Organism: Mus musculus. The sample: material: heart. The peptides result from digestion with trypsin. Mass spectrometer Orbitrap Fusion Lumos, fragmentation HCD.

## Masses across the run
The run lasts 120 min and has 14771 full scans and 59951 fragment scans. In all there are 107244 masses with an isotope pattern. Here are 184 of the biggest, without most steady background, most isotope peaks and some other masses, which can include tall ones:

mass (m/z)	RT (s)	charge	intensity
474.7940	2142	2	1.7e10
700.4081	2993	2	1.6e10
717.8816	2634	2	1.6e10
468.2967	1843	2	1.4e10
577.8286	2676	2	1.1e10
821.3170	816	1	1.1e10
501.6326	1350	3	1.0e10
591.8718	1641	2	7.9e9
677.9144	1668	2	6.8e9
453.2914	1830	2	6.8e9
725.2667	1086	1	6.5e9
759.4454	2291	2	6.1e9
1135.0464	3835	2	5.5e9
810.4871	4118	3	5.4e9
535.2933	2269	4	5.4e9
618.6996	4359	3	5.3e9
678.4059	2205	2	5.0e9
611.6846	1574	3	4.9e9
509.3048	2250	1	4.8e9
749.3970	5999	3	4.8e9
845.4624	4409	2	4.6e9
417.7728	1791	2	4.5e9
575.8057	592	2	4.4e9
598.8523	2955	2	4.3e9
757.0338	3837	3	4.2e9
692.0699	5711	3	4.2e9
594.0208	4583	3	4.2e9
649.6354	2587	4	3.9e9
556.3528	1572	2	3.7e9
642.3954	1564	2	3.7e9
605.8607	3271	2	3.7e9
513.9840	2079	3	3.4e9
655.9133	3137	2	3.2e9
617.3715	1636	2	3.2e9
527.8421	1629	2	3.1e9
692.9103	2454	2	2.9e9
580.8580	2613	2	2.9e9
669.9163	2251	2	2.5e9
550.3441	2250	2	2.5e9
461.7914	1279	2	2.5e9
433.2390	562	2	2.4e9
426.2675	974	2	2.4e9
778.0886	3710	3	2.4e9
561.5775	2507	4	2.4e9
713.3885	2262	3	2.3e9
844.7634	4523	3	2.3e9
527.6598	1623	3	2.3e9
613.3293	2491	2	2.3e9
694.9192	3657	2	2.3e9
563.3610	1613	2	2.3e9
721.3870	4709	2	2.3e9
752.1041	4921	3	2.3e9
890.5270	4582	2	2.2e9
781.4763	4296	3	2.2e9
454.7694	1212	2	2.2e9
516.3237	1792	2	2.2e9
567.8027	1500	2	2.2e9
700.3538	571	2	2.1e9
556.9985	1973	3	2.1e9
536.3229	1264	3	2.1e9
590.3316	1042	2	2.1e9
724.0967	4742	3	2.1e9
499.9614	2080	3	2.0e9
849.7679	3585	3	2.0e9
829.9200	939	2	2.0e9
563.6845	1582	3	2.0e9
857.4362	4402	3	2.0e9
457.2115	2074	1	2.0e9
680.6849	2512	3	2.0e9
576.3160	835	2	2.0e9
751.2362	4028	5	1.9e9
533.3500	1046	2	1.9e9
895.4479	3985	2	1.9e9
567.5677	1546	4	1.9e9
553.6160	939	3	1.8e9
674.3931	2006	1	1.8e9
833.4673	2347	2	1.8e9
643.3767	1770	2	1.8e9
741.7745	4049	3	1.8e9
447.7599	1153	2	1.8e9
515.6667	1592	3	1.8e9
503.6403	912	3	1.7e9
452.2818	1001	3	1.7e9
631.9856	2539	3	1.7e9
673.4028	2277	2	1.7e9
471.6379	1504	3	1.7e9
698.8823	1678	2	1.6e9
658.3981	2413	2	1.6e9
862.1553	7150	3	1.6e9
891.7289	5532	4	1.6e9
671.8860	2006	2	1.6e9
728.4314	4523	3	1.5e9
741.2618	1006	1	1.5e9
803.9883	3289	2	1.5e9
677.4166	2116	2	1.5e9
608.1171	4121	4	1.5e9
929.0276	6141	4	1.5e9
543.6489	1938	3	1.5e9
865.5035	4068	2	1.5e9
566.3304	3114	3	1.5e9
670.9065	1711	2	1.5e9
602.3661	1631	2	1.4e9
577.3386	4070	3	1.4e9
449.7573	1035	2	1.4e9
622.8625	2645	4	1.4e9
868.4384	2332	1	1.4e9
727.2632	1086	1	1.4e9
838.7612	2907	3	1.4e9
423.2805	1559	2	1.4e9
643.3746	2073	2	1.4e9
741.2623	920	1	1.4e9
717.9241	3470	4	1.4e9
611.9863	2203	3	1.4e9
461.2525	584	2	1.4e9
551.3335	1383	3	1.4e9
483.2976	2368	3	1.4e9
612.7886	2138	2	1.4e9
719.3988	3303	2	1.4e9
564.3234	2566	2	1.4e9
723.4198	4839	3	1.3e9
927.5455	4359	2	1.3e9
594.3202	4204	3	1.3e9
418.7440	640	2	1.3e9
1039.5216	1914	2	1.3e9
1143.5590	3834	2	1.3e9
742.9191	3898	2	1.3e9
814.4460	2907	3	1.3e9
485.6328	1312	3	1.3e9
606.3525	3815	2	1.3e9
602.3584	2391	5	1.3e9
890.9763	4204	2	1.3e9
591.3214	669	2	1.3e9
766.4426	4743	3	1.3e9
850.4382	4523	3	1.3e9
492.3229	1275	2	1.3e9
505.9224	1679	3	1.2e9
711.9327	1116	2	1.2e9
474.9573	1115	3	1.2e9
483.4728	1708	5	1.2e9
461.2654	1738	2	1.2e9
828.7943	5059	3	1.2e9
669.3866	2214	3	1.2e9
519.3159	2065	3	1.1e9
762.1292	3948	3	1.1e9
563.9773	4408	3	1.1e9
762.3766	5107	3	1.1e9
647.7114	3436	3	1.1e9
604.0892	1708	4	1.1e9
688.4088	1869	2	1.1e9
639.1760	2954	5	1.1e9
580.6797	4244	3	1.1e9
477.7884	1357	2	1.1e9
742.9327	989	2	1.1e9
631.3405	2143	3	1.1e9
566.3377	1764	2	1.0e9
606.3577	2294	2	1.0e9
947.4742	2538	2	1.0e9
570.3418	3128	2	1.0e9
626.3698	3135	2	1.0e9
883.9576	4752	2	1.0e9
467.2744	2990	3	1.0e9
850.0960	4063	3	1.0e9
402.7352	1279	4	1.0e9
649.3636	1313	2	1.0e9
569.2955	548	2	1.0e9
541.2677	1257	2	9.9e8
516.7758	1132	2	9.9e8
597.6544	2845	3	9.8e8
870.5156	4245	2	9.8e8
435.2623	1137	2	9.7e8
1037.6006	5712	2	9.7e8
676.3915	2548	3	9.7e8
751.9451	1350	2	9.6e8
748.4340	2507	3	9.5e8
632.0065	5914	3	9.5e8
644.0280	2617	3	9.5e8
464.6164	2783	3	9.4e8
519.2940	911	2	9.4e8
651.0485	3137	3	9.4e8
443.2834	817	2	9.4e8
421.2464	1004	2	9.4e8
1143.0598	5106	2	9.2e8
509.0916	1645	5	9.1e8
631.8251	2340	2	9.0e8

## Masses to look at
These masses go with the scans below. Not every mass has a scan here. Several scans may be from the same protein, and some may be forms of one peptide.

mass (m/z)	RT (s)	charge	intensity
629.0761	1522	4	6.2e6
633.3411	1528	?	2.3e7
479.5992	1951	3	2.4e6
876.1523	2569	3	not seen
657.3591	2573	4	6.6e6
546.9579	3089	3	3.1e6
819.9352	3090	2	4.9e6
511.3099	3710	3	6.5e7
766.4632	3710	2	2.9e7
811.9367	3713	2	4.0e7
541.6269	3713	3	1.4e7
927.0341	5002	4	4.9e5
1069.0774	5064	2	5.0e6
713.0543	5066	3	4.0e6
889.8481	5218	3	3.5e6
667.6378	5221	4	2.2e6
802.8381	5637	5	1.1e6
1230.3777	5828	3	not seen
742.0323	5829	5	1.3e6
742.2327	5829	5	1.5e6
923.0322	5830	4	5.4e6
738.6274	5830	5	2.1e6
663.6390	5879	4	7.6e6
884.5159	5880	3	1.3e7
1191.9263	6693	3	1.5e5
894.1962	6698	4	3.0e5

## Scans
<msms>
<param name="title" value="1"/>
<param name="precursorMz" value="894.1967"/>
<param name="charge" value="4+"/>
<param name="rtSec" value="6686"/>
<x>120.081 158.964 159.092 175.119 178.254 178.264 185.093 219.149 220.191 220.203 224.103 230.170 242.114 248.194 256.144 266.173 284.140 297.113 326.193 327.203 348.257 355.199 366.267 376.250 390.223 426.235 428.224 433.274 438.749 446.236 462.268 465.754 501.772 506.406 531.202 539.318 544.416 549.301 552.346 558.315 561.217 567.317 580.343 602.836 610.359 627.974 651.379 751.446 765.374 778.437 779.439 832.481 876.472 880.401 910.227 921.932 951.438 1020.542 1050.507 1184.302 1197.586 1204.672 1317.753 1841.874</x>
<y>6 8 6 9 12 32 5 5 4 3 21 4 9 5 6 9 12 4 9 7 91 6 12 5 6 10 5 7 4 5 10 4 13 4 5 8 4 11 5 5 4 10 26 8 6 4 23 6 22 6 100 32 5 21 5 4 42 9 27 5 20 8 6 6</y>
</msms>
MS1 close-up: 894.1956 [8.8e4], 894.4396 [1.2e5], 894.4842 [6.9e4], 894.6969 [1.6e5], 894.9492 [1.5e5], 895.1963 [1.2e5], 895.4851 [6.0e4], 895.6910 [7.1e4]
Suggested sequence: [+304.2071]-AGFAQPSGLALASEEPWSC[+57.0215]LFVADSESSTVR, confident, 99%
Interpreted peaks:
| m/z | ion |
|---|---|
| 120.081 | F immonium |
| 159.092 | W immonium |
| 175.119 | y1 |
| 185.093 | internal PS |
| 224.103 | internal PSG-H2O |
| 242.114 | internal PSG |
| 256.144 | internal PW-CO |
| 284.140 | internal PW |
| 348.257 | a1 |
| 355.199 | internal PSGL |
| 376.250 | b1 |
| 426.235 | internal PSGLA |
| 433.274 | b2 |
| 462.268 | y4 |
| 531.202 | internal PWSC[+57.0215] |
| 539.318 | internal PSGLAL |
| 549.301 | y5 |
| 552.346 | a3 |
| 580.343 | b3 |
| 651.379 | b4 |
| 751.446 | a5 |
| 765.374 | y7 |
| 779.439 | b5 |
| 880.401 | y8 |
| 951.438 | y9 |
| 1020.542 | b8 |
| 1050.507 | y10 |
| 1197.586 | y11 |
| 1204.672 | b10 |
| 1317.753 | b11 |

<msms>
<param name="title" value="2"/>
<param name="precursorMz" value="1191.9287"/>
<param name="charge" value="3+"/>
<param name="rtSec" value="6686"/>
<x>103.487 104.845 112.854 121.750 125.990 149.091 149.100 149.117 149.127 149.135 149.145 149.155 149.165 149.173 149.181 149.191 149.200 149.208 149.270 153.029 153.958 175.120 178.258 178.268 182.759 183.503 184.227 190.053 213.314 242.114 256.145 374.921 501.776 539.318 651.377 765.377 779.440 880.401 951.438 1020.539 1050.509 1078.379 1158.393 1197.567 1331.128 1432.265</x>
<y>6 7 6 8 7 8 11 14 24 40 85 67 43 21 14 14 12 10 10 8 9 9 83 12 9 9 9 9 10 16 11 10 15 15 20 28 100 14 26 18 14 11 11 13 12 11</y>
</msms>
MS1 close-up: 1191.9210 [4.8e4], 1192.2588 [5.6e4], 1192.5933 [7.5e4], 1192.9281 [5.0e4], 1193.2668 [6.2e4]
Same neutral mass as scan 1, in a different charge state and at about the same time. The peaks in common include that scan's b5, b8, y1, y7, y8, y9, y10 and y11.
Suggested sequence: [+304.2071]-AGFAQPSGLALASEEPWSC[+57.0215]LFVADSESSTVR, fairly confident, 90%
Interpreted peaks:
| m/z | ion |
|---|---|
| 175.120 | y1 |
| 242.114 | internal PSG |
| 539.318 | internal PSGLAL |
| 651.377 | b4 |
| 765.377 | y7 |
| 779.440 | b5 |
| 880.401 | y8 |
| 951.438 | y9 |
| 1020.539 | b8 |
| 1050.509 | y10 |
| 1197.567 | y11 |

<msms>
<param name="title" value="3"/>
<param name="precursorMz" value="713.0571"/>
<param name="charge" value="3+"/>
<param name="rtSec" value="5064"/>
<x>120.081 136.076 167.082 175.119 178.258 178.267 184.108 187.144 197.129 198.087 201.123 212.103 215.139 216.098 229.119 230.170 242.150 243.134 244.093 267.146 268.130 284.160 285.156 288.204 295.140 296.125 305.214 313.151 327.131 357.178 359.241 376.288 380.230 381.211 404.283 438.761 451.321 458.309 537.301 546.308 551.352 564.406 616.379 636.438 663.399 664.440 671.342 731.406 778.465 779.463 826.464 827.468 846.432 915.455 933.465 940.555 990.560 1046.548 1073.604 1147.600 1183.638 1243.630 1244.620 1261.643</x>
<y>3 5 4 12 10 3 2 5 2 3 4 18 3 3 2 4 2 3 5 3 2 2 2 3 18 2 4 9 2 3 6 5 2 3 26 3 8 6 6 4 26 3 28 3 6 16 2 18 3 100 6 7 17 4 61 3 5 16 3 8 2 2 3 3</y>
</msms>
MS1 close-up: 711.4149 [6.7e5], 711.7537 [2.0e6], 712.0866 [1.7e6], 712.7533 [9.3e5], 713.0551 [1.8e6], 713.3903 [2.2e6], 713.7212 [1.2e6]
Suggested sequence: [+304.2071]-VFLDPNTLSDDGTVALR, confident, 99%
Interpreted peaks:
| m/z | ion |
|---|---|
| 120.081 | F immonium |
| 175.119 | y1 |
| 184.108 | internal PN-CO |
| 187.144 | internal TL-CO |
| 197.129 | internal TL-H2O |
| 198.087 | internal NT-H2O |
| 201.123 | internal LS |
| 212.103 | internal PN |
| 215.139 | internal TL |
| 216.098 | internal NT |
| 229.119 | internal LD |
| 288.204 | y2 |
| 295.140 | internal PNT-H2O |
| 305.214 | intact tag |
| 313.151 | internal PNT |
| 327.131 | internal DPN |
| 359.241 | y3 |
| 376.288 | a1 |
| 404.283 | b1 |
| 458.309 | y4 |
| 551.352 | b2 |
| 616.379 | y6 |
| 636.438 | a3 |
| 664.440 | b3 |
| 671.342 | y13-NH3 2+ |
| 731.406 | y7 |
| 779.463 | b4 |
| 846.432 | y8 |
| 915.455 | y9-H2O |
| 933.465 | y9 |
| 990.560 | b6 |
| 1046.548 | y10 |
| 1073.604 | b7-H2O |
| 1147.600 | y11 |
| 1243.630 | y12-H2O |
| 1244.620 | y12-NH3 |
| 1261.643 | y12 |

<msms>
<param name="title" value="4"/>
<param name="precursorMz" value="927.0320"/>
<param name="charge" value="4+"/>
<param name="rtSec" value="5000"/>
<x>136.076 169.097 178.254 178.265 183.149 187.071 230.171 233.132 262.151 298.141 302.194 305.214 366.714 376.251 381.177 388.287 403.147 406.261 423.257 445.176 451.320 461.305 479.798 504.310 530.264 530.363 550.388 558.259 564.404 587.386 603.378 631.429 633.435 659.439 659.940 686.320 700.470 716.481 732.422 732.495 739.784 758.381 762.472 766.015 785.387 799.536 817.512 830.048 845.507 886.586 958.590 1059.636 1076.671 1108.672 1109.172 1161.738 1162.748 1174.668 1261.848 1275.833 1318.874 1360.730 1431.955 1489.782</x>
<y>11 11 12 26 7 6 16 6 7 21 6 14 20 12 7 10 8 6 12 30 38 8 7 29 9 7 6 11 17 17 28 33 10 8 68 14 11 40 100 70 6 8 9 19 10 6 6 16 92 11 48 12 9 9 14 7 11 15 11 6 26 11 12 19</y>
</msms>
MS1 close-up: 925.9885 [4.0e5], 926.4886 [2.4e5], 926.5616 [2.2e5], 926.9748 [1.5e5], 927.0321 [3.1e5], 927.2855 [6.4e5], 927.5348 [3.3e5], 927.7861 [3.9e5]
Suggested sequence: [+304.2071]-AQVEIITDGEEPAEM[+15.9949]IQVLGPK[+304.2071]PALK[+304.2071], confident, 99%
Interpreted peaks:
| m/z | ion |
|---|---|
| 169.097 | internal PA |
| 187.071 | internal GE |
| 298.141 | internal EPA |
| 305.214 | intact tag |
| 376.251 | b1 |
| 403.147 | internal TDGE |
| 445.176 | internal PAEM[+15.9949] |
| 451.320 | y1 |
| 504.310 | b2 |
| 530.363 | internal PK[+304.2071] |
| 558.259 | internal PAEM[+15.9949]I |
| 564.404 | y2 |
| 587.386 | internal GPK[+304.2071] |
| 603.378 | b3 |
| 631.429 | y6 2+ |
| 659.940 | y7 2+ |
| 686.320 | internal PAEM[+15.9949]IQ |
| 700.470 | internal LGPK[+304.2071] |
| 716.481 | y8 2+ |
| 732.422 | b4 |
| 732.495 | y4 |
| 766.015 | y9 2+ |
| 817.512 | a5 |
| 830.048 | y10 2+ |
| 845.507 | b5 |
| 886.586 | y11 2+ |
| 958.590 | b6 |
| 1059.636 | b7 |
| 1076.671 | y15-CH4SO 2+ |
| 1108.672 | y15 2+ |
| 1109.172 | y15 2+ isotope |
| 1174.668 | b8 |
| 1261.848 | y6 |
| 1318.874 | y7 |
| 1360.730 | b10 |
| 1431.955 | y8 |
| 1489.782 | b11 |

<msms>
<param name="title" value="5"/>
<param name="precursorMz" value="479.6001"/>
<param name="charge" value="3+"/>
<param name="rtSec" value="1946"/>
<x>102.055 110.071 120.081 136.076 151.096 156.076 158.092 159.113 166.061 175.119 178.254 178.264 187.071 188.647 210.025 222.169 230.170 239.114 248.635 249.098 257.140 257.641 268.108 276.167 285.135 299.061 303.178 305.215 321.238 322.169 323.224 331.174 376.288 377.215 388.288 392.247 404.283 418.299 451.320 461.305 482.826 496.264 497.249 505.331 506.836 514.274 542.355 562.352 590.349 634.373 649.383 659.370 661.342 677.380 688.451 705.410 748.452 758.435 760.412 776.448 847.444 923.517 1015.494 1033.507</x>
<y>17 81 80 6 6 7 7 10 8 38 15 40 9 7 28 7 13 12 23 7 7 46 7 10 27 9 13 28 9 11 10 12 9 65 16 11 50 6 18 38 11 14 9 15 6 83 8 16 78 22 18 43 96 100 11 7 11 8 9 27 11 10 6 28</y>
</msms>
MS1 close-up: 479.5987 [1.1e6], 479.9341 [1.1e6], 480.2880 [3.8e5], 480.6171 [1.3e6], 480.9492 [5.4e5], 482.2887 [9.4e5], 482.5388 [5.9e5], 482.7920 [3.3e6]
Suggested sequence: [+304.2071]-VGESVFHTTR, confident, 99%
Interpreted peaks:
| m/z | ion |
|---|---|
| 102.055 | E immonium |
| 110.071 | H immonium |
| 120.081 | F immonium |
| 158.092 | y1-NH3 |
| 175.119 | y1 |
| 187.071 | internal GE |
| 239.114 | internal HT |
| 248.635 | y4-H2O 2+ |
| 257.140 | internal FH-CO |
| 257.641 | y4 2+ |
| 276.167 | y2 |
| 285.135 | internal FH |
| 305.215 | intact tag |
| 322.169 | y5-H2O 2+ |
| 331.174 | y5 2+ |
| 376.288 | a1 |
| 377.215 | y3 |
| 404.283 | b1 |
| 461.305 | b2 |
| 496.264 | y4-H2O |
| 497.249 | y4-NH3 |
| 514.274 | y4 |
| 562.352 | a3 |
| 590.349 | b3 |
| 649.383 | a4 |
| 659.370 | b4-H2O |
| 661.342 | y5 |
| 677.380 | b4 |
| 748.452 | a5 |
| 758.435 | b5-H2O |
| 760.412 | y6 |
| 776.448 | b5 |
| 847.444 | y7 |
| 923.517 | b6 |
| 1015.494 | y9-H2O |
| 1033.507 | y9 |

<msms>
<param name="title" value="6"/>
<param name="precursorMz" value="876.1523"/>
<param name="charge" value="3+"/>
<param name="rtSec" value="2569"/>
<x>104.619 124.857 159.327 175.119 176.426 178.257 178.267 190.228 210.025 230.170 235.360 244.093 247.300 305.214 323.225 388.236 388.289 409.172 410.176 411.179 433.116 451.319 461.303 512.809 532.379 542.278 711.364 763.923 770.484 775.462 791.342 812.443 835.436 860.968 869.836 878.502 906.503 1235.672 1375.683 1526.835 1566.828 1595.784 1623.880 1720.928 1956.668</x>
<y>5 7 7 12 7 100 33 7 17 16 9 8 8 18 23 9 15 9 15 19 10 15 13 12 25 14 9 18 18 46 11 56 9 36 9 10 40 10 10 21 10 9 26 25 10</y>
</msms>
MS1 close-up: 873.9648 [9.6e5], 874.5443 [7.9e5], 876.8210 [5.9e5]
Suggested sequence: VK[+304.2071]QDMPPPGGYGPIDYK[+304.2071]R, fairly confident, 90%
Interpreted peaks:
| m/z | ion |
|---|---|
| 175.119 | y1 |
| 244.093 | internal QD |
| 305.214 | intact tag |
| 388.236 | b4 2+ |
| 532.379 | b2 |
| 763.923 | y11 2+ |
| 770.484 | y3 |
| 775.462 | b4 |
| 812.443 | y12 2+ |
| 860.968 | y13 2+ |
| 878.502 | a5 |
| 906.503 | b5 |
| 1526.835 | y11 |
| 1623.880 | y12 |
| 1720.928 | y13 |

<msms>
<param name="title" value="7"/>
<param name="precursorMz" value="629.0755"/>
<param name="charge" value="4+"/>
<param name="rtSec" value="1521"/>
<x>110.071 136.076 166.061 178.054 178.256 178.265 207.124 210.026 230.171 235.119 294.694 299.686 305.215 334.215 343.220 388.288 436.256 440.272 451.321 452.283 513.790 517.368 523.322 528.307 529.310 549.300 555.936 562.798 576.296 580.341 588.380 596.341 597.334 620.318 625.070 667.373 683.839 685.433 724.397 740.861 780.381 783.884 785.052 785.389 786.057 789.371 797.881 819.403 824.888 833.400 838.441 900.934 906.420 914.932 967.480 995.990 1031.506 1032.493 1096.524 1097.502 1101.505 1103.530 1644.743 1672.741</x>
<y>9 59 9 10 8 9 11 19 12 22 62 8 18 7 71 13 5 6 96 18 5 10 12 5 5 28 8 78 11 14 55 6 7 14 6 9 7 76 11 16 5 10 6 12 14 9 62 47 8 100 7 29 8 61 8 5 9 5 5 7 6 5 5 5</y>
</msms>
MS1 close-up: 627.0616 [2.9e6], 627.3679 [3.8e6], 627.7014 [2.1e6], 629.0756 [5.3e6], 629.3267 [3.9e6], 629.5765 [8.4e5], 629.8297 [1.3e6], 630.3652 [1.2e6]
Suggested sequence: [+304.2071]-FAGSGNEENRNNAYPHK[+304.2071], confident, 99%
Interpreted peaks:
| m/z | ion |
|---|---|
| 110.071 | H immonium |
| 136.076 | Y immonium |
| 207.124 | internal PH-CO |
| 235.119 | internal PH |
| 294.694 | y2 2+ |
| 305.215 | intact tag |
| 343.220 | y3 2+ |
| 451.321 | y1 |
| 452.283 | b1 |
| 523.322 | b2 |
| 580.341 | b3 |
| 588.380 | y2 |
| 667.373 | b4 |
| 683.839 | b10 2+ |
| 685.433 | y3 |
| 724.397 | b5 |
| 740.861 | b11 2+ |
| 789.371 | b12-NH3 2+ |
| 797.881 | b12 2+ |
| 824.888 | b13-NH3 2+ |
| 833.400 | b13 2+ |
| 838.441 | b6 |
| 906.420 | b14-NH3 2+ |
| 914.932 | b14 2+ |
| 967.480 | b7 |
| 995.990 | y15 2+ |
| 1031.506 | y16 2+ |
| 1096.524 | b8 |

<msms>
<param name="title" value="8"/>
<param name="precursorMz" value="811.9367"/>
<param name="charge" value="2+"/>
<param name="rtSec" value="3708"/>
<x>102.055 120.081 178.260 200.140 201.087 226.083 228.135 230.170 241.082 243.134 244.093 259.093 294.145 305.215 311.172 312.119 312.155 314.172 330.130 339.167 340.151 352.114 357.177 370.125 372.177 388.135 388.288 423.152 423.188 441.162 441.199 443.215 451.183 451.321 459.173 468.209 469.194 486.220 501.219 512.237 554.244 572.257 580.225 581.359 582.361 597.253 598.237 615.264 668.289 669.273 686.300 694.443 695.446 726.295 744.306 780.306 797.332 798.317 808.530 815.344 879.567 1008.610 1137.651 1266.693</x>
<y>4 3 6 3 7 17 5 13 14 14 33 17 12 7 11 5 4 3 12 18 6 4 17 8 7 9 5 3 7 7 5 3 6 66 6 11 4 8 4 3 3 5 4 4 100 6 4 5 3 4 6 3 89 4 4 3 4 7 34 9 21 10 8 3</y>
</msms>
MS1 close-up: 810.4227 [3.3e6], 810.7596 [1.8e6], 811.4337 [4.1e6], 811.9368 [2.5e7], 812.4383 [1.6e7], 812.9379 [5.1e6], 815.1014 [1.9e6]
Suggested sequence: ENLEEEAIIMK[+304.2071], confident, 99%
Interpreted peaks:
| m/z | ion |
|---|---|
| 102.055 | a1 |
| 200.140 | internal NL-CO |
| 201.087 | internal EA |
| 226.083 | b2-H2O |
| 228.135 | internal NL |
| 241.082 | internal EE-H2O |
| 243.134 | internal LE |
| 244.093 | b2 |
| 259.093 | internal EE |
| 305.215 | intact tag |
| 312.119 | internal EEA-H2O |
| 314.172 | internal EAI |
| 330.130 | internal EEA |
| 339.167 | b3-H2O |
| 340.151 | b3-NH3 |
| 357.177 | b3 |
| 370.125 | internal EEE-H2O |
| 372.177 | internal LEE |
| 388.135 | internal EEE |
| 443.215 | internal EEAI |
| 451.321 | y1 |
| 459.173 | internal EEEA |
| 468.209 | b4-H2O |
| 469.194 | b4-NH3 |
| 486.220 | b4 |
| 501.219 | internal LEEE |
| 582.361 | y2 |
| 597.253 | b5-H2O |
| 598.237 | b5-NH3 |
| 615.264 | b5 |
| 695.446 | y3 |
| 726.295 | b6-H2O |
| 744.306 | b6 |
| 797.332 | b7-H2O |
| 798.317 | b7-NH3 |
| 808.530 | y4 |
| 815.344 | b7 |
| 879.567 | y5 |
| 1008.610 | y6 |
| 1137.651 | y7 |
| 1266.693 | y8 |

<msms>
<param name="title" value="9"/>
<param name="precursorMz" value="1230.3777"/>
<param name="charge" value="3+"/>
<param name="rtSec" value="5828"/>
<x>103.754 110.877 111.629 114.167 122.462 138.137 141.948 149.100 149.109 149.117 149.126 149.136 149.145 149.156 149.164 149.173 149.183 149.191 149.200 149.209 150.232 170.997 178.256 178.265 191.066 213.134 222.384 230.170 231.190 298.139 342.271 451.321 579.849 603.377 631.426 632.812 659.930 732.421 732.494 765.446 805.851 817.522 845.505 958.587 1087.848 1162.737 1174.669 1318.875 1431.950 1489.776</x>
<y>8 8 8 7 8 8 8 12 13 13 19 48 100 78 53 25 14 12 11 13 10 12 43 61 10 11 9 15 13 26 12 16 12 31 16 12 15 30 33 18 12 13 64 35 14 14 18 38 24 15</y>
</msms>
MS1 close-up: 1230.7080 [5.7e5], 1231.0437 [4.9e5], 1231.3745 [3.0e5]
Relative to scan 4, this peptide measures about 15.99 Da lighter. Recurring here: scan 4's b8, b11, y1, y4, y6 2+, y7, y7 2+ and y8.
Suggested sequence: [+304.2071]-AQVEIITDGEEPAEMIQVLGPK[+304.2071]PALK[+304.2071], fairly confident, 90%
Interpreted peaks:
| m/z | ion |
|---|---|
| 298.139 | internal EPA |
| 451.321 | y1 |
| 603.377 | b3 |
| 631.426 | y6 2+ |
| 659.930 | y7 2+ |
| 732.421 | b4 |
| 732.494 | y4 |
| 845.505 | b5 |
| 958.587 | b6 |
| 1174.669 | b8 |
| 1318.875 | y7 |
| 1431.950 | y8 |
| 1489.776 | b11 |

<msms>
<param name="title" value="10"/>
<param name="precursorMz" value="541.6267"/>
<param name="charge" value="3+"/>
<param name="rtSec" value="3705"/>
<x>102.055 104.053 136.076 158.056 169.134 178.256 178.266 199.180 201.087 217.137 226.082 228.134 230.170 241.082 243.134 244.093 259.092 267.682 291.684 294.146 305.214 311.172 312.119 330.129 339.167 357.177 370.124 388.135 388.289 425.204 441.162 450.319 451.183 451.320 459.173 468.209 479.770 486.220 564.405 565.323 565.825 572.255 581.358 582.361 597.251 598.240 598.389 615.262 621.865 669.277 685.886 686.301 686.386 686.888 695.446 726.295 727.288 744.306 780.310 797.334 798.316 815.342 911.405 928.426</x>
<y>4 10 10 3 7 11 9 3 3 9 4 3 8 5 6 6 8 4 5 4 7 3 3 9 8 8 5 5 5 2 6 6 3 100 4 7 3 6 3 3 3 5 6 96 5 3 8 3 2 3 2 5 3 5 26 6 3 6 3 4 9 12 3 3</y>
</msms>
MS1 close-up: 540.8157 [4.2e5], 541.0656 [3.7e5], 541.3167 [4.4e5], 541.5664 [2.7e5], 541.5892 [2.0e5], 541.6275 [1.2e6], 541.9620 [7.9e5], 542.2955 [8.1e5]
The same neutral mass as scan 8, in a different charge state and at about the same time. Shared peaks include scan 8's b3, b4, b5, b6, b7, y1, y2 and y3.
Suggested sequence: ENLEEEAIIMK[+304.2071], confident, 99%
Interpreted peaks:
| m/z | ion |
|---|---|
| 102.055 | a1 |
| 104.053 | M immonium |
| 201.087 | internal EA |
| 226.082 | b2-H2O |
| 228.134 | internal NL |
| 241.082 | internal EE-H2O |
| 243.134 | internal LE |
| 244.093 | b2 |
| 259.092 | internal EE |
| 291.684 | y2 2+ |
| 305.214 | intact tag |
| 312.119 | internal EEA-H2O |
| 330.129 | internal EEA |
| 339.167 | b3-H2O |
| 357.177 | b3 |
| 370.124 | internal EEE-H2O |
| 388.135 | internal EEE |
| 451.320 | y1 |
| 459.173 | internal EEEA |
| 468.209 | b4-H2O |
| 486.220 | b4 |
| 582.361 | y2 |
| 597.251 | b5-H2O |
| 598.240 | b5-NH3 |
| 615.262 | b5 |
| 695.446 | y3 |
| 726.295 | b6-H2O |
| 744.306 | b6 |
| 797.334 | b7-H2O |
| 798.316 | b7-NH3 |
| 815.342 | b7 |
| 911.405 | b8-NH3 |
| 928.426 | b8 |

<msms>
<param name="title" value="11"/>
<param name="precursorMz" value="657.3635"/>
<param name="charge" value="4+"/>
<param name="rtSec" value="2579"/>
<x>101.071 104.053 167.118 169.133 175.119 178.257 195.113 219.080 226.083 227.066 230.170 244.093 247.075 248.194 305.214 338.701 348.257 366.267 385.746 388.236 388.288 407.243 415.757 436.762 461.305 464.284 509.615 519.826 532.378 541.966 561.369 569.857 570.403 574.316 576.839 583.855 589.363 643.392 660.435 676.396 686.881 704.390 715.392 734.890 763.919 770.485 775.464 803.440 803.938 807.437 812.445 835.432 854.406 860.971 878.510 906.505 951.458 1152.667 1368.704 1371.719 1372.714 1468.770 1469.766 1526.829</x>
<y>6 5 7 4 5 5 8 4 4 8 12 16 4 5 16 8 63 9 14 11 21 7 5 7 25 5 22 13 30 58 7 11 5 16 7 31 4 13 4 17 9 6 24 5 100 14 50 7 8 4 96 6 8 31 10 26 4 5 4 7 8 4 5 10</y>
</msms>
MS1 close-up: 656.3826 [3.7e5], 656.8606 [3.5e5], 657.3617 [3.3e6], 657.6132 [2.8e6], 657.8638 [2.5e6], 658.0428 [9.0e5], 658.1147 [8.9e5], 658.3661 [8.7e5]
Same neutral mass as scan 6, in a different charge state and at about the same time. Recurring here: that scan's b4 2+, b5, y1, y3, y11, y11 2+, y12 2+ and y13 2+.
Suggested sequence: VK[+304.2071]QDMPPPGGYGPIDYK[+304.2071]R, confident, 99%
Interpreted peaks:
| m/z | ion |
|---|---|
| 101.071 | Q immonium |
| 104.053 | M immonium |
| 167.118 | internal PP-CO |
| 175.119 | y1 |
| 195.113 | internal PP |
| 219.080 | internal DM-CO |
| 244.093 | internal QD |
| 247.075 | internal DM |
| 305.214 | intact tag |
| 385.746 | y3 2+ |
| 388.236 | b4 2+ |
| 509.615 | y11 3+ |
| 532.378 | b2 |
| 541.966 | y12 3+ |
| 561.369 | internal K[+304.2071]Q |
| 574.316 | y13 3+ |
| 576.839 | y7 2+ |
| 660.435 | b3 |
| 676.396 | internal K[+304.2071]QD |
| 686.881 | y9 2+ |
| 715.392 | y10 2+ |
| 763.919 | y11 2+ |
| 770.485 | y3 |
| 775.464 | b4 |
| 803.440 | y12-H2O 2+ |
| 803.938 | y12-NH3 2+ |
| 807.437 | internal K[+304.2071]QDM |
| 812.445 | y12 2+ |
| 860.971 | y13 2+ |
| 878.510 | a5 |
| 906.505 | b5 |
| 1152.667 | y7 |
| 1526.829 | y11 |

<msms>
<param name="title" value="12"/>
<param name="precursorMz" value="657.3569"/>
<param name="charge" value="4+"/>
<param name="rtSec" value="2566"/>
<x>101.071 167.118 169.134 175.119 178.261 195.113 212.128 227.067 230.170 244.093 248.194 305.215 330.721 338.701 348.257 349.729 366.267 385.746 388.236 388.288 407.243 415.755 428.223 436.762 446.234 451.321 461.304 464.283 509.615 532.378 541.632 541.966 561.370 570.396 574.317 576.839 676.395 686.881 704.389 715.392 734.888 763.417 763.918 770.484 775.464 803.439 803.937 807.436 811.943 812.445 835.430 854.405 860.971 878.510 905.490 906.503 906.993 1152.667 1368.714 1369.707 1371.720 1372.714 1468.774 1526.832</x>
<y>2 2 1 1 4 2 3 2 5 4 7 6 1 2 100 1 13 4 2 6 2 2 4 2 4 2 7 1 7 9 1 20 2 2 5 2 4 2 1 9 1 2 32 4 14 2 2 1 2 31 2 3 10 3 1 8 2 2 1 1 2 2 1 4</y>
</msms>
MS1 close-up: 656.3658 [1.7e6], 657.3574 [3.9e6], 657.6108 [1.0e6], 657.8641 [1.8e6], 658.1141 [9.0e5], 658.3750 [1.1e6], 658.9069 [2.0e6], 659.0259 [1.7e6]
The same precursor as scan 11 and at about the same time. The peaks in common include that scan's y10 2+, y11, y11 2+, y11 3+, y12 2+, y12 3+, y13 2+ and y13 3+.
Suggested sequence: VK[+304.2071]QDMPPPGGYGPIDYK[+304.2071]R, fairly confident, 90%
Interpreted peaks:
| m/z | ion |
|---|---|
| 101.071 | Q immonium |
| 167.118 | internal PP-CO |
| 175.119 | y1 |
| 195.113 | internal PP |
| 244.093 | internal QD |
| 305.215 | intact tag |
| 330.721 | b3 2+ |
| 385.746 | y3 2+ |
| 388.236 | b4 2+ |
| 509.615 | y11 3+ |
| 532.378 | b2 |
| 541.966 | y12 3+ |
| 561.370 | internal K[+304.2071]Q |
| 574.317 | y13 3+ |
| 576.839 | y7 2+ |
| 676.395 | internal K[+304.2071]QD |
| 686.881 | y9 2+ |
| 715.392 | y10 2+ |
| 763.918 | y11 2+ |
| 770.484 | y3 |
| 775.464 | b4 |
| 803.439 | y12-H2O 2+ |
| 803.937 | y12-NH3 2+ |
| 807.436 | internal K[+304.2071]QDM |
| 812.445 | y12 2+ |
| 860.971 | y13 2+ |
| 878.510 | a5 |
| 906.503 | b5 |
| 1152.667 | y7 |
| 1526.832 | y11 |

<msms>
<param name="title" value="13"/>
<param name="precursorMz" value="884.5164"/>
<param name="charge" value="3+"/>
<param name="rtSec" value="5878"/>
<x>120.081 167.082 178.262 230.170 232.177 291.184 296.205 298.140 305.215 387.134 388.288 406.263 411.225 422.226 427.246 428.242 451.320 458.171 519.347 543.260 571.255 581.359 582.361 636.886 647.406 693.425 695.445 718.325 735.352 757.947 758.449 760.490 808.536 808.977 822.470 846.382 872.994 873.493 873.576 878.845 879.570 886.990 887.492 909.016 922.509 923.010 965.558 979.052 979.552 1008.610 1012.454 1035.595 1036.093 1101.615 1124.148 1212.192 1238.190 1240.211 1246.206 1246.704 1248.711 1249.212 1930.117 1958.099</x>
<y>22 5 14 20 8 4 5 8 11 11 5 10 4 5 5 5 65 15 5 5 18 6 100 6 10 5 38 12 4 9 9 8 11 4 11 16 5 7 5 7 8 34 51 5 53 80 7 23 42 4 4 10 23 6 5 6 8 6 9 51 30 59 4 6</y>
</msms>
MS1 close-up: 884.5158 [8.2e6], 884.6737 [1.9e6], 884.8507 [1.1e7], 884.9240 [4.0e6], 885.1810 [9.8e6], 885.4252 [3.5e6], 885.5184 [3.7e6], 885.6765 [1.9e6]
Compared with scan 8, this peptide measures about 1028.67 Da heavier. The peaks in common include scan 8's y1, y2, y3, y4, y5 and y6.
Suggested sequence: [+304.2071]-TLQILRENLEEEAIIMK[+304.2071], confident, 99%
Interpreted peaks:
| m/z | ion |
|---|---|
| 305.215 | intact tag |
| 406.263 | b1 |
| 451.320 | y1 |
| 519.347 | b2 |
| 582.361 | y2 |
| 636.886 | b8 2+ |
| 647.406 | b3 |
| 693.425 | b9 2+ |
| 695.445 | y3 |
| 757.947 | b10 2+ |
| 758.449 | b10 2+ isotope |
| 760.490 | b4 |
| 808.536 | y4 |
| 822.470 | b11 2+ |
| 873.576 | b5 |
| 878.845 | p-NH3 3+ |
| 879.570 | y5 |
| 886.990 | b12 2+ |
| 887.492 | b12 2+ isotope |
| 922.509 | b13 2+ |
| 923.010 | b13 2+ isotope |
| 979.052 | b14 2+ |
| 979.552 | b14 2+ isotope |
| 1008.610 | y6 |
| 1035.595 | b15 2+ |
| 1036.093 | b15 2+ isotope |

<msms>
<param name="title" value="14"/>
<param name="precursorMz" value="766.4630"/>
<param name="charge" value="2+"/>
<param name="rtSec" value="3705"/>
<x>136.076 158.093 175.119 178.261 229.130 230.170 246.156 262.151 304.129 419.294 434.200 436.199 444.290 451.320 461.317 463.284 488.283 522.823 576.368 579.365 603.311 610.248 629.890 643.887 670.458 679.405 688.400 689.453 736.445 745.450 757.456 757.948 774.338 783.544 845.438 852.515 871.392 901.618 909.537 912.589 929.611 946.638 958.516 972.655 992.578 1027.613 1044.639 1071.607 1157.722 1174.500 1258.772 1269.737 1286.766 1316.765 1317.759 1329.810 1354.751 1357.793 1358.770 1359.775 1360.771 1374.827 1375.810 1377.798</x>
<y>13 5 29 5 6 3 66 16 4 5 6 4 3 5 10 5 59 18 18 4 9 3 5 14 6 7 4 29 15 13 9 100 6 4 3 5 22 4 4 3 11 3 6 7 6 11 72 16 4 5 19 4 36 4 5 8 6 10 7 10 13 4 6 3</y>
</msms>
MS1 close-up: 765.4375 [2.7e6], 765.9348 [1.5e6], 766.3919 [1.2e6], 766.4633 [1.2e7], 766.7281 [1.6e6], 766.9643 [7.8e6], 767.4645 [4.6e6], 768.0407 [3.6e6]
Suggested sequence: [+304.2071]-RLLIEDLEAR, confident, 99%
Interpreted peaks:
| m/z | ion |
|---|---|
| 158.093 | y1-NH3 |
| 175.119 | y1 |
| 229.130 | y2-NH3 |
| 246.156 | y2 |
| 461.317 | b1 |
| 488.283 | y4 |
| 522.823 | b6 2+ |
| 579.365 | b7 2+ |
| 603.311 | y5 |
| 643.887 | b8 2+ |
| 670.458 | b3-NH3 |
| 679.405 | b9 2+ |
| 757.456 | p-H2O 2+ |
| 757.948 | p-NH3 2+ |
| 783.544 | b4-NH3 |
| 845.438 | y7 |
| 901.618 | a5 |
| 912.589 | b5-NH3 |
| 929.611 | b5 |
| 958.516 | y8 |
| 1027.613 | b6-NH3 |
| 1044.639 | b6 |
| 1071.607 | y9 |
| 1157.722 | b7 |
| 1258.772 | a8 |
| 1269.737 | b8-NH3 |
| 1286.766 | b8 |
| 1329.810 | a9 |
| 1357.793 | b9 |

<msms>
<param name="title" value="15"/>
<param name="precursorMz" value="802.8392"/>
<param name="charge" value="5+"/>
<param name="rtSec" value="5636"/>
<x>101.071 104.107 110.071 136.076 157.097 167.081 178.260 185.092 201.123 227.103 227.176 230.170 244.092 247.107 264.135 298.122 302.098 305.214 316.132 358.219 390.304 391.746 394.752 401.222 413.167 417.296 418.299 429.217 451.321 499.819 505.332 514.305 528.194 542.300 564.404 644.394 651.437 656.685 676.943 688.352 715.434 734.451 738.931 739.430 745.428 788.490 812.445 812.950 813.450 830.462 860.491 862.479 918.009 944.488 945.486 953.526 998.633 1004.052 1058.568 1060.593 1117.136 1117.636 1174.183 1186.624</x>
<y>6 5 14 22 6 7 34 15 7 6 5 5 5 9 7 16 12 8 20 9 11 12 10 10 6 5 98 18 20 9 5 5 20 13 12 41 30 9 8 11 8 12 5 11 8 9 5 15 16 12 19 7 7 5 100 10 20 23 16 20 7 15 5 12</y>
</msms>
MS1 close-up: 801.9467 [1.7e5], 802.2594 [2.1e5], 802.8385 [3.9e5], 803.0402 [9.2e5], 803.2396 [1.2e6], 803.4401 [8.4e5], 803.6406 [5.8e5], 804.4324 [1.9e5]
Suggested sequence: [+304.2071]-LPEADDIQYPSMLLLTADHDDRVVPLHSLK[+304.2071], confident, 99%
Interpreted peaks:
| m/z | ion |
|---|---|
| 101.071 | Q immonium |
| 110.071 | H immonium |
| 136.076 | Y immonium |
| 157.097 | internal PS-CO |
| 167.081 | internal PS-H2O |
| 185.092 | internal PS |
| 201.123 | internal SL |
| 227.103 | internal PE |
| 227.176 | internal LL |
| 298.122 | internal PSM-H2O |
| 302.098 | internal ADD |
| 305.214 | intact tag |
| 316.132 | internal PSM |
| 358.219 | internal MLL |
| 390.304 | a1 |
| 394.752 | y4 2+ |
| 413.167 | internal PEAD |
| 418.299 | b1 |
| 429.217 | internal PSML |
| 451.321 | y1 |
| 499.819 | y6 2+ |
| 528.194 | internal PEADD |
| 542.300 | internal PSMLL |
| 564.404 | y2 |
| 644.394 | b3 |
| 651.437 | y3 |
| 676.943 | y9 2+ |
| 715.434 | b4 |
| 734.451 | y10 2+ |
| 788.490 | y4 |
| 812.445 | b5-H2O |
| 830.462 | b5 |
| 860.491 | y12 2+ |
| 918.009 | y13 2+ |
| 945.486 | b6 |
| 953.526 | y14 2+ |
| 998.633 | y6 |
| 1004.052 | y15 2+ |
| 1058.568 | b7 |
| 1060.593 | y16 2+ |
| 1117.136 | y17 2+ |
| 1117.636 | y17 2+ isotope |
| 1186.624 | b8 |

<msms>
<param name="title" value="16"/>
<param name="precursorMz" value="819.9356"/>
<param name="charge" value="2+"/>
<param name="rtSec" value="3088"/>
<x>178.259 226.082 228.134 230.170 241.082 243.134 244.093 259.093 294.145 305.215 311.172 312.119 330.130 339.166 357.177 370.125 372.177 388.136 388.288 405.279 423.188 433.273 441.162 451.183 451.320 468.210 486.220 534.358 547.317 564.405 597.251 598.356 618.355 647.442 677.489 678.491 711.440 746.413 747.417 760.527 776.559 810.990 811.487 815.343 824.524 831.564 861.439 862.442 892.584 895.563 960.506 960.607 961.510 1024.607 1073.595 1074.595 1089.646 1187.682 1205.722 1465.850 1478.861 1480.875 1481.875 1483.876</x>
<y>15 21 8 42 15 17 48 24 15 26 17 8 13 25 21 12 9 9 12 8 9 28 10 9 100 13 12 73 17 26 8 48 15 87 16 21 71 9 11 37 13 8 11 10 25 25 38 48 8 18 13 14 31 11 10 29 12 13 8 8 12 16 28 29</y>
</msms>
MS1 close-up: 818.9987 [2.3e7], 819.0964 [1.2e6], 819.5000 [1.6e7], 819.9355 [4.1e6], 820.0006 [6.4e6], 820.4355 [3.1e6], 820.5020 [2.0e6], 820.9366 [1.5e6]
Against scan 8, the neutral mass is about 16.00 Da heavier. Shared peaks include that scan's b2, b3, b4, b7 and y1. Shifted by that mass: scan 8's y2 to 598.356, y3 to 711.440, y4 to 824.524, y5 to 895.563, y6 to 1024.607.
Suggested sequence: ENLEEEAIIM[+15.9949]K[+304.2071], confident, 99%
Interpreted peaks:
| m/z | ion |
|---|---|
| 226.082 | b2-H2O |
| 244.093 | b2 |
| 305.215 | intact tag |
| 312.119 | internal EEA-H2O |
| 330.130 | internal EEA |
| 339.166 | b3-H2O |
| 357.177 | b3 |
| 370.125 | internal EEE-H2O |
| 372.177 | internal LEE |
| 388.136 | internal EEE |
| 451.320 | y1 |
| 468.210 | b4-H2O |
| 486.220 | b4 |
| 534.358 | y2-CH4SO |
| 597.251 | b5-H2O |
| 598.356 | y2 |
| 647.442 | y3-CH4SO |
| 711.440 | y3 |
| 746.413 | y10-H2O 2+ |
| 760.527 | y4-CH4SO |
| 815.343 | b7 |
| 824.524 | y4 |
| 831.564 | y5-CH4SO |
| 895.563 | y5 |
| 960.607 | y6-CH4SO |
| 1024.607 | y6 |
| 1089.646 | y7-CH4SO |

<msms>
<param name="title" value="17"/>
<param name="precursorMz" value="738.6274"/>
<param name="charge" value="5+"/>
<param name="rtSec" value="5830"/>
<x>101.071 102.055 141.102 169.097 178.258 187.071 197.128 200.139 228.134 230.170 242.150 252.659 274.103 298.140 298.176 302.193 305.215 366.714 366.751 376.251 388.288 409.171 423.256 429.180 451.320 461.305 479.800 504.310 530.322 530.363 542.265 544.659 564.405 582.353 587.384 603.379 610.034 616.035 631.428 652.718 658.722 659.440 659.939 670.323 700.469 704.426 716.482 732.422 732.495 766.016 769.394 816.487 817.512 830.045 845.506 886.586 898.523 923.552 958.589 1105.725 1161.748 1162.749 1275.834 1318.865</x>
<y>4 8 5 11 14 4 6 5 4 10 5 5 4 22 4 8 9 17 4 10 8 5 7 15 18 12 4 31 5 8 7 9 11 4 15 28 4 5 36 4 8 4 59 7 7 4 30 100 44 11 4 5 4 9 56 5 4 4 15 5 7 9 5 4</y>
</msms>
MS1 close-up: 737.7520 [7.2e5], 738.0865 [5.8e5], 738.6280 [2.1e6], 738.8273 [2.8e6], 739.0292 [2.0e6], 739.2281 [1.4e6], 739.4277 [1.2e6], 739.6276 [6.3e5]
The same neutral mass as scan 9, in a different charge state and at about the same time. Recurring here: that scan's b4, b5, b6, y1, y4, y6 2+, y7 and y7 2+.
Suggested sequence: [+304.2071]-AQVEIITDGEEPAEMIQVLGPK[+304.2071]PALK[+304.2071], confident, 99%
Interpreted peaks:
| m/z | ion |
|---|---|
| 101.071 | Q immonium |
| 102.055 | E immonium |
| 141.102 | internal PA-CO |
| 169.097 | internal PA |
| 187.071 | internal GE |
| 200.139 | internal QV-CO |
| 228.134 | internal QV |
| 242.150 | internal IQ |
| 274.103 | internal TDG |
| 298.140 | internal EPA |
| 305.215 | intact tag |
| 366.751 | y4 2+ |
| 376.251 | b1 |
| 429.180 | internal PAEM |
| 451.320 | y1 |
| 504.310 | b2 |
| 530.363 | internal PK[+304.2071] |
| 542.265 | internal PAEMI |
| 564.405 | y2 |
| 587.384 | internal GPK[+304.2071] |
| 603.379 | b3 |
| 631.428 | y6 2+ |
| 659.939 | y7 2+ |
| 670.323 | internal PAEMIQ |
| 700.469 | internal LGPK[+304.2071] |
| 704.426 | a4 |
| 716.482 | y8 2+ |
| 732.422 | b4 |
| 732.495 | y4 |
| 766.016 | y9 2+ |
| 817.512 | a5 |
| 830.045 | y10 2+ |
| 845.506 | b5 |
| 886.586 | y11 2+ |
| 958.589 | b6 |
| 1318.865 | y7 |

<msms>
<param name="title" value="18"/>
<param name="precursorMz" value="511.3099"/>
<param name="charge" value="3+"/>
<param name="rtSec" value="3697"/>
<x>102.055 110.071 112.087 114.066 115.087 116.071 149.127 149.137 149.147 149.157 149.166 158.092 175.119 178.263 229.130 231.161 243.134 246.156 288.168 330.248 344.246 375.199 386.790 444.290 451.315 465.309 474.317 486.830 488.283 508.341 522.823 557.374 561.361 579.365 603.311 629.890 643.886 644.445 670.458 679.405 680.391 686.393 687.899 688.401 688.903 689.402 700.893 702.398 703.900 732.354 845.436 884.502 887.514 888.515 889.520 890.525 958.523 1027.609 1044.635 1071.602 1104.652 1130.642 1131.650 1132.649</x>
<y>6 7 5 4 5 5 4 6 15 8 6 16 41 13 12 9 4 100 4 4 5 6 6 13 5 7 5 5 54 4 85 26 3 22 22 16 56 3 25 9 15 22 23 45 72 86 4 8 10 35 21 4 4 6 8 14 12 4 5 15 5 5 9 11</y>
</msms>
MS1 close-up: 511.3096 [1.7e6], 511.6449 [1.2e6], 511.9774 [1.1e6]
The same neutral mass as scan 14, in a different charge state and at about the same time. The peaks in common include scan 14's b9 2+, y1, y2, y4, y5, y7, y8 and y9.
Suggested sequence: [+304.2071]-RLLIEDLEAR, confident, 99%
Interpreted peaks:
| m/z | ion |
|---|---|
| 102.055 | E immonium |
| 112.087 | R-NH3 immonium |
| 158.092 | y1-NH3 |
| 175.119 | y1 |
| 229.130 | y2-NH3 |
| 231.161 | b1 2+ |
| 243.134 | internal IE |
| 246.156 | y2 |
| 344.246 | b3 2+ |
| 375.199 | y3 |
| 465.309 | b5 2+ |
| 488.283 | y4 |
| 522.823 | b6 2+ |
| 557.374 | b2-NH3 |
| 579.365 | b7 2+ |
| 603.311 | y5 |
| 643.886 | b8 2+ |
| 670.458 | b3-NH3 |
| 679.405 | b9 2+ |
| 732.354 | y6 |
| 845.436 | y7 |
| 958.523 | y8 |
| 1027.609 | b6-NH3 |
| 1044.635 | b6 |
| 1071.602 | y9 |

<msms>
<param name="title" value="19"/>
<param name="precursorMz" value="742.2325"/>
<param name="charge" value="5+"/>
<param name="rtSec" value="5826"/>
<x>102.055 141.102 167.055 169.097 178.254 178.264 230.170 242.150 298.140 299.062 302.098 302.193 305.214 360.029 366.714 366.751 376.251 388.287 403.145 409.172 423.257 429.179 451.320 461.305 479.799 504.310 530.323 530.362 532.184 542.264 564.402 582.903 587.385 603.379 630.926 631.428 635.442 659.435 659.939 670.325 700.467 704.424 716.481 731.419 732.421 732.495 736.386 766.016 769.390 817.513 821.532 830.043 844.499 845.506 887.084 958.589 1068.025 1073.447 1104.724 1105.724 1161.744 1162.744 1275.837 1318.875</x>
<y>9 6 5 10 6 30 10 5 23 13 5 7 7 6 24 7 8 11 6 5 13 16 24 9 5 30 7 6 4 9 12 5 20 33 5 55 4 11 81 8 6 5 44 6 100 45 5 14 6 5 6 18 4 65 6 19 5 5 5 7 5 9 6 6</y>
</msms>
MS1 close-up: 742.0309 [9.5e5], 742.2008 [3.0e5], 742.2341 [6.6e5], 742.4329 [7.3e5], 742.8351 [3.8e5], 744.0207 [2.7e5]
Suggested sequence: [+304.2071]-AQVEIITDGEEPAEM[+15.9949]IQVLGPK[+304.2071]PALK[+304.2071] selected as M+2, leaning, 75% or [+304.2071]-AQVEIITDGEEP[+15.9949]AEMIQVLGPK[+304.2071]PALK[+304.2071] selected as M+2, doubtful, 10%
Interpreted peaks, assuming the first:
| m/z | ion |
|---|---|
| 102.055 | E immonium |
| 141.102 | internal PA-CO |
| 169.097 | internal PA |
| 242.150 | internal IQ |
| 298.140 | internal EPA |
| 302.098 | internal DGE |
| 305.214 | intact tag |
| 366.751 | y4 2+ |
| 376.251 | b1 |
| 403.145 | internal TDGE |
| 451.320 | y1 |
| 504.310 | b2 |
| 530.362 | internal PK[+304.2071] |
| 564.402 | y2 |
| 582.903 | y5 2+ |
| 587.385 | internal GPK[+304.2071] |
| 603.379 | b3 |
| 631.428 | y6 2+ |
| 635.442 | y3 |
| 659.939 | y7 2+ |
| 700.467 | internal LGPK[+304.2071] |
| 704.424 | a4 |
| 716.481 | y8 2+ |
| 732.421 | b4 |
| 732.495 | y4 |
| 766.016 | y9 2+ |
| 817.513 | a5 |
| 821.532 | y10-NH3 2+ |
| 830.043 | y10 2+ |
| 845.506 | b5 |
| 958.589 | b6 |
| 1318.875 | y7 |

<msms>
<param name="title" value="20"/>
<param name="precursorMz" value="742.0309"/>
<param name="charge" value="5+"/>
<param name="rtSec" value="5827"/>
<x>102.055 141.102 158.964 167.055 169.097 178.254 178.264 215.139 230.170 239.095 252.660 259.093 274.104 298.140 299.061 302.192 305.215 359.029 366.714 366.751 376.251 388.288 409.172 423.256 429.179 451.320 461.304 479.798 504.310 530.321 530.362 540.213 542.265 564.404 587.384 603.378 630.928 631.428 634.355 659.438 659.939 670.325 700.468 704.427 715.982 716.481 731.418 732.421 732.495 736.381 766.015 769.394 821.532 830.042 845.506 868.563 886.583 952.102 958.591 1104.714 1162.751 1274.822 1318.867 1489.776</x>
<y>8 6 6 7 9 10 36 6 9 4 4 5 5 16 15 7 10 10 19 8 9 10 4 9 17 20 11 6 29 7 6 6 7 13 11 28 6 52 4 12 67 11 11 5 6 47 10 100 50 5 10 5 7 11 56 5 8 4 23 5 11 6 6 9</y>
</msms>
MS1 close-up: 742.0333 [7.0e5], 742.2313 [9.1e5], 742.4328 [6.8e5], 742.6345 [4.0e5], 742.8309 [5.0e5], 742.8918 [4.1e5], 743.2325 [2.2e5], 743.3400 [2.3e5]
Suggested sequence: [+304.2071]-AQVEIITDGEEPAEM[+15.9949]IQVLGPK[+304.2071]PALK[+304.2071] selected as M+1, tentative, 60% or [+304.2071]-AQVEIITDGEEP[+15.9949]AEMIQVLGPK[+304.2071]PALK[+304.2071] selected as M+1, tentative, 40%
Interpreted peaks, assuming the first:
| m/z | ion |
|---|---|
| 102.055 | E immonium |
| 141.102 | internal PA-CO |
| 169.097 | internal PA |
| 215.139 | internal IT |
| 259.093 | internal EE |
| 274.104 | internal TDG |
| 298.140 | internal EPA |
| 305.215 | intact tag |
| 366.751 | y4 2+ |
| 376.251 | b1 |
| 451.320 | y1 |
| 504.310 | b2 |
| 530.362 | internal PK[+304.2071] |
| 564.404 | y2 |
| 587.384 | internal GPK[+304.2071] |
| 603.378 | b3 |
| 631.428 | y6 2+ |
| 659.939 | y7 2+ |
| 700.468 | internal LGPK[+304.2071] |
| 704.427 | a4 |
| 716.481 | y8 2+ |
| 732.421 | b4 |
| 732.495 | y4 |
| 766.015 | y9 2+ |
| 821.532 | y10-NH3 2+ |
| 830.042 | y10 2+ |
| 845.506 | b5 |
| 886.583 | y11 2+ |
| 958.591 | b6 |
| 1318.867 | y7 |
| 1489.776 | b11 |

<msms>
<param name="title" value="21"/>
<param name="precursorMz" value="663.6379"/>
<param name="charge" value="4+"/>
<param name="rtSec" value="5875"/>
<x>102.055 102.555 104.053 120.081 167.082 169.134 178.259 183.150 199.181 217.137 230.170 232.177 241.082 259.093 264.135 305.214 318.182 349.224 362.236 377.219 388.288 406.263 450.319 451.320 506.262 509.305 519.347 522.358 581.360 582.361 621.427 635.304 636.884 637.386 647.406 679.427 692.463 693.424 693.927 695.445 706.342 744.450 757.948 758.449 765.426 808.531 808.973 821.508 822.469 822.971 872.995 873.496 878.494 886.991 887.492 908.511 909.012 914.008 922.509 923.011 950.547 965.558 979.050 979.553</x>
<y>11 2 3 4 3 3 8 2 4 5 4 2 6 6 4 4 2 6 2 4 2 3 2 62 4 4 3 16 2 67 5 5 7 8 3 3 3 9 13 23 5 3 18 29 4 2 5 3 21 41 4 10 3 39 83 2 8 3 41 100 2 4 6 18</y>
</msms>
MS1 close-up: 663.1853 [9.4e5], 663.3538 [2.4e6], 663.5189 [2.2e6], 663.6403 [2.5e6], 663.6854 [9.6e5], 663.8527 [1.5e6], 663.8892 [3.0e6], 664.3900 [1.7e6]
Same neutral mass as scan 13, at another charge and at about the same time. Recurring here: that scan's b11 2+, b12 2+, b13 2+, b14 2+, y1, y2, y3 and y4.
Suggested sequence: [+304.2071]-TLQILRENLEEEAIIMK[+304.2071], confident, 99%
Interpreted peaks:
| m/z | ion |
|---|---|
| 102.055 | E immonium |
| 104.053 | M immonium |
| 305.214 | intact tag |
| 406.263 | b1 |
| 451.320 | y1 |
| 519.347 | b2 |
| 582.361 | y2 |
| 636.884 | b8 2+ |
| 637.386 | b8 2+ isotope |
| 647.406 | b3 |
| 693.424 | b9 2+ |
| 693.927 | b9 2+ isotope |
| 695.445 | y3 |
| 757.948 | b10 2+ |
| 758.449 | b10 2+ isotope |
| 808.531 | y4 |
| 822.469 | b11 2+ |
| 822.971 | b11 2+ isotope |
| 886.991 | b12 2+ |
| 887.492 | b12 2+ isotope |
| 922.509 | b13 2+ |
| 979.050 | b14 2+ |

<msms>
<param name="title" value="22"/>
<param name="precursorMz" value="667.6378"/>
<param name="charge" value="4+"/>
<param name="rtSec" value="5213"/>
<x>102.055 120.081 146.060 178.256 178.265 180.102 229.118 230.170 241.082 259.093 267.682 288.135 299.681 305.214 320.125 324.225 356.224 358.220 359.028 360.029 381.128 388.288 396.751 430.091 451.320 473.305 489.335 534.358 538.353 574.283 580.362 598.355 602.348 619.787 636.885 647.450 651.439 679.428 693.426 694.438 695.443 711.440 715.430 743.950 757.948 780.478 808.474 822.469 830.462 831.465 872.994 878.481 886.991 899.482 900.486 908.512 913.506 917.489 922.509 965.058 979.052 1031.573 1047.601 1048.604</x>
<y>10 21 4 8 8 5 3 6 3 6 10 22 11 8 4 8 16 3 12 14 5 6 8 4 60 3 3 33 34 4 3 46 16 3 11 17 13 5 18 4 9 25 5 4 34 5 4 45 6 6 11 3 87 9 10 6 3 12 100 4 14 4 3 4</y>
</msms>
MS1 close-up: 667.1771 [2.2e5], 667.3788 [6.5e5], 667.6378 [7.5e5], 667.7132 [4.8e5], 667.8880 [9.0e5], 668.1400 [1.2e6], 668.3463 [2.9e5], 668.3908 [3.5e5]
Relative to scan 13, the neutral mass is about 15.99 Da heavier. The peaks in common include that scan's b8 2+, b9 2+, b10 2+, b11 2+, b12 2+, b13 2+, b14 2+ and y1. Shifted by that mass: that scan's y2 to 598.355, y3 to 711.440.
Suggested sequence: [+304.2071]-TLQILRENLEEEAIIM[+15.9949]K[+304.2071], confident, 99%
Interpreted peaks:
| m/z | ion |
|---|---|
| 102.055 | E immonium |
| 241.082 | internal EE-H2O |
| 259.093 | internal EE |
| 267.682 | y2-CH4SO 2+ |
| 299.681 | y2 2+ |
| 305.214 | intact tag |
| 324.225 | y3-CH4SO 2+ |
| 356.224 | y3 2+ |
| 451.320 | y1 |
| 534.358 | y2-CH4SO |
| 598.355 | y2 |
| 636.885 | b8 2+ |
| 693.426 | b9 2+ |
| 711.440 | y3 |
| 757.948 | b10 2+ |
| 822.469 | b11 2+ |
| 878.481 | b12-NH3 2+ |
| 886.991 | b12 2+ |
| 913.506 | b13-H2O 2+ |
| 922.509 | b13 2+ |
| 979.052 | b14 2+ |

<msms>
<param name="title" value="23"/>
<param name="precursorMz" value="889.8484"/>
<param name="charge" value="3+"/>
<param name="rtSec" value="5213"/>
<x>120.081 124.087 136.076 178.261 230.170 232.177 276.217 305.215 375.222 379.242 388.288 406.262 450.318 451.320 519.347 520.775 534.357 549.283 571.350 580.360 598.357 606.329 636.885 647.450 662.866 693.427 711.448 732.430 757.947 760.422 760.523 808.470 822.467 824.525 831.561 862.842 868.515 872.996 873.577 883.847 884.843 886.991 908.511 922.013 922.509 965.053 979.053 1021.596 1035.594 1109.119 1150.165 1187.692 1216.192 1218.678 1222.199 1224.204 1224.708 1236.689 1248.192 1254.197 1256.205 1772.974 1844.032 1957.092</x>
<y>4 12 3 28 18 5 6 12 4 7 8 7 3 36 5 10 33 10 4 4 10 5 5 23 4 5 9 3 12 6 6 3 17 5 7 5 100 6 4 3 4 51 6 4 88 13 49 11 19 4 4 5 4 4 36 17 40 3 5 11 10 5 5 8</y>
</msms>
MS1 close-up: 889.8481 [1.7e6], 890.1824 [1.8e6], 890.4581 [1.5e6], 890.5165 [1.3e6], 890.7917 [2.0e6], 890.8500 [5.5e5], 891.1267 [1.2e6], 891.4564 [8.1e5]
Same neutral mass as scan 22, at another charge and at about the same time. Recurring here: scan 22's b10 2+, b11 2+, b12 2+, b13 2+, b14 2+, y1, y2 and y3.
Suggested sequence: [+304.2071]-TLQILRENLEEEAIIM[+15.9949]K[+304.2071], confident, 99%
Interpreted peaks:
| m/z | ion |
|---|---|
| 305.215 | intact tag |
| 406.262 | b1 |
| 451.320 | y1 |
| 519.347 | b2 |
| 534.357 | y2-CH4SO |
| 571.350 | b7-NH3 2+ |
| 598.357 | y2 |
| 636.885 | b8 2+ |
| 693.427 | b9 2+ |
| 711.448 | y3 |
| 757.947 | b10 2+ |
| 760.523 | y4-CH4SO |
| 822.467 | b11 2+ |
| 824.525 | y4 |
| 831.561 | y5-CH4SO |
| 868.515 | p-CH4SO 3+ |
| 873.577 | b5 |
| 883.847 | p-H2O 3+ |
| 886.991 | b12 2+ |
| 922.509 | b13 2+ |
| 979.053 | b14 2+ |
| 1035.594 | b15 2+ |
| 1109.119 | b16 2+ |
| 1772.974 | b12 |
| 1957.092 | b14 |

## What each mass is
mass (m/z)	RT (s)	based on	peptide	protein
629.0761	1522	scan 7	[+304.2071]-FAGSGNEENRNNAYPHK[+304.2071]	Nhlrc2
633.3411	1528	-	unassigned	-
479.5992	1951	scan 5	[+304.2071]-VGESVFHTTR	Ndufa13
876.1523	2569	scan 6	VK[+304.2071]QDMPPPGGYGPIDYK[+304.2071]R	Ndufa13
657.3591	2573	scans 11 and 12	VK[+304.2071]QDMPPPGGYGPIDYK[+304.2071]R	Ndufa13
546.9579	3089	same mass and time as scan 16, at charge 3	ENLEEEAIIM[+15.9949]K[+304.2071]	Ndufa13
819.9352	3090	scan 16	ENLEEEAIIM[+15.9949]K[+304.2071]	Ndufa13
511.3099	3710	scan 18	[+304.2071]-RLLIEDLEAR	Ndufa13
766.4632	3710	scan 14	[+304.2071]-RLLIEDLEAR	Ndufa13
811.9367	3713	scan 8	ENLEEEAIIMK[+304.2071]	Ndufa13
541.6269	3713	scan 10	ENLEEEAIIMK[+304.2071]	Ndufa13
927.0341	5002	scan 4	[+304.2071]-AQVEIITDGEEPAEM[+15.9949]IQVLGPK[+304.2071]PALK[+304.2071]	Capg
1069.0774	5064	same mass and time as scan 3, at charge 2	[+304.2071]-VFLDPNTLSDDGTVALR	Prep
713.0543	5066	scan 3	[+304.2071]-VFLDPNTLSDDGTVALR	Prep
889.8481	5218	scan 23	[+304.2071]-TLQILRENLEEEAIIM[+15.9949]K[+304.2071]	Ndufa13
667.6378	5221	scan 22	[+304.2071]-TLQILRENLEEEAIIM[+15.9949]K[+304.2071]	Ndufa13
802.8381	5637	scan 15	[+304.2071]-LPEADDIQYPSMLLLTADHDDRVVPLHSLK[+304.2071]	Prep
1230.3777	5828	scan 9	[+304.2071]-AQVEIITDGEEPAEMIQVLGPK[+304.2071]PALK[+304.2071]	Capg
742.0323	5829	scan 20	[+304.2071]-AQVEIITDGEEPAEM[+15.9949]IQVLGPK[+304.2071]PALK[+304.2071] selected as M+1 (site uncertain)	Capg
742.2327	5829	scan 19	[+304.2071]-AQVEIITDGEEPAEM[+15.9949]IQVLGPK[+304.2071]PALK[+304.2071] selected as M+2 (site uncertain)	Capg
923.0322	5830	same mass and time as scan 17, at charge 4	[+304.2071]-AQVEIITDGEEPAEMIQVLGPK[+304.2071]PALK[+304.2071]	Capg
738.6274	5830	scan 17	[+304.2071]-AQVEIITDGEEPAEMIQVLGPK[+304.2071]PALK[+304.2071]	Capg
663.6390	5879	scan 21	[+304.2071]-TLQILRENLEEEAIIMK[+304.2071]	Ndufa13
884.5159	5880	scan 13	[+304.2071]-TLQILRENLEEEAIIMK[+304.2071]	Ndufa13
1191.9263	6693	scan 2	[+304.2071]-AGFAQPSGLALASEEPWSC[+57.0215]LFVADSESSTVR	Nhlrc2
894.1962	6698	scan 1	[+304.2071]-AGFAQPSGLALASEEPWSC[+57.0215]LFVADSESSTVR	Nhlrc2

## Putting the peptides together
- Scans 1, 2 and 7: 2 peptides of NHL repeat-containing protein 2 (Nhlrc2, Q8BZW8). These scans cover residues 390-437 of its 725 residues.
- Scans 3 and 15: 2 peptides of Prolyl endopeptidase (Prep, Q9QUR6). These scans cover residues 112-128 and 622-651 of its 710 residues.
- Scans 5, 6, 8, 10, 11, 12, 13, 14, 16, 18, 21, 22 and 23: 5 peptides of NADH dehydrogenase [ubiquinone] 1 alpha subcomplex subunit 13 (Ndufa13, Q9ERS2). These scans cover residues 6-23, 59-68, 83-99 and 106-115 of its 144 residues.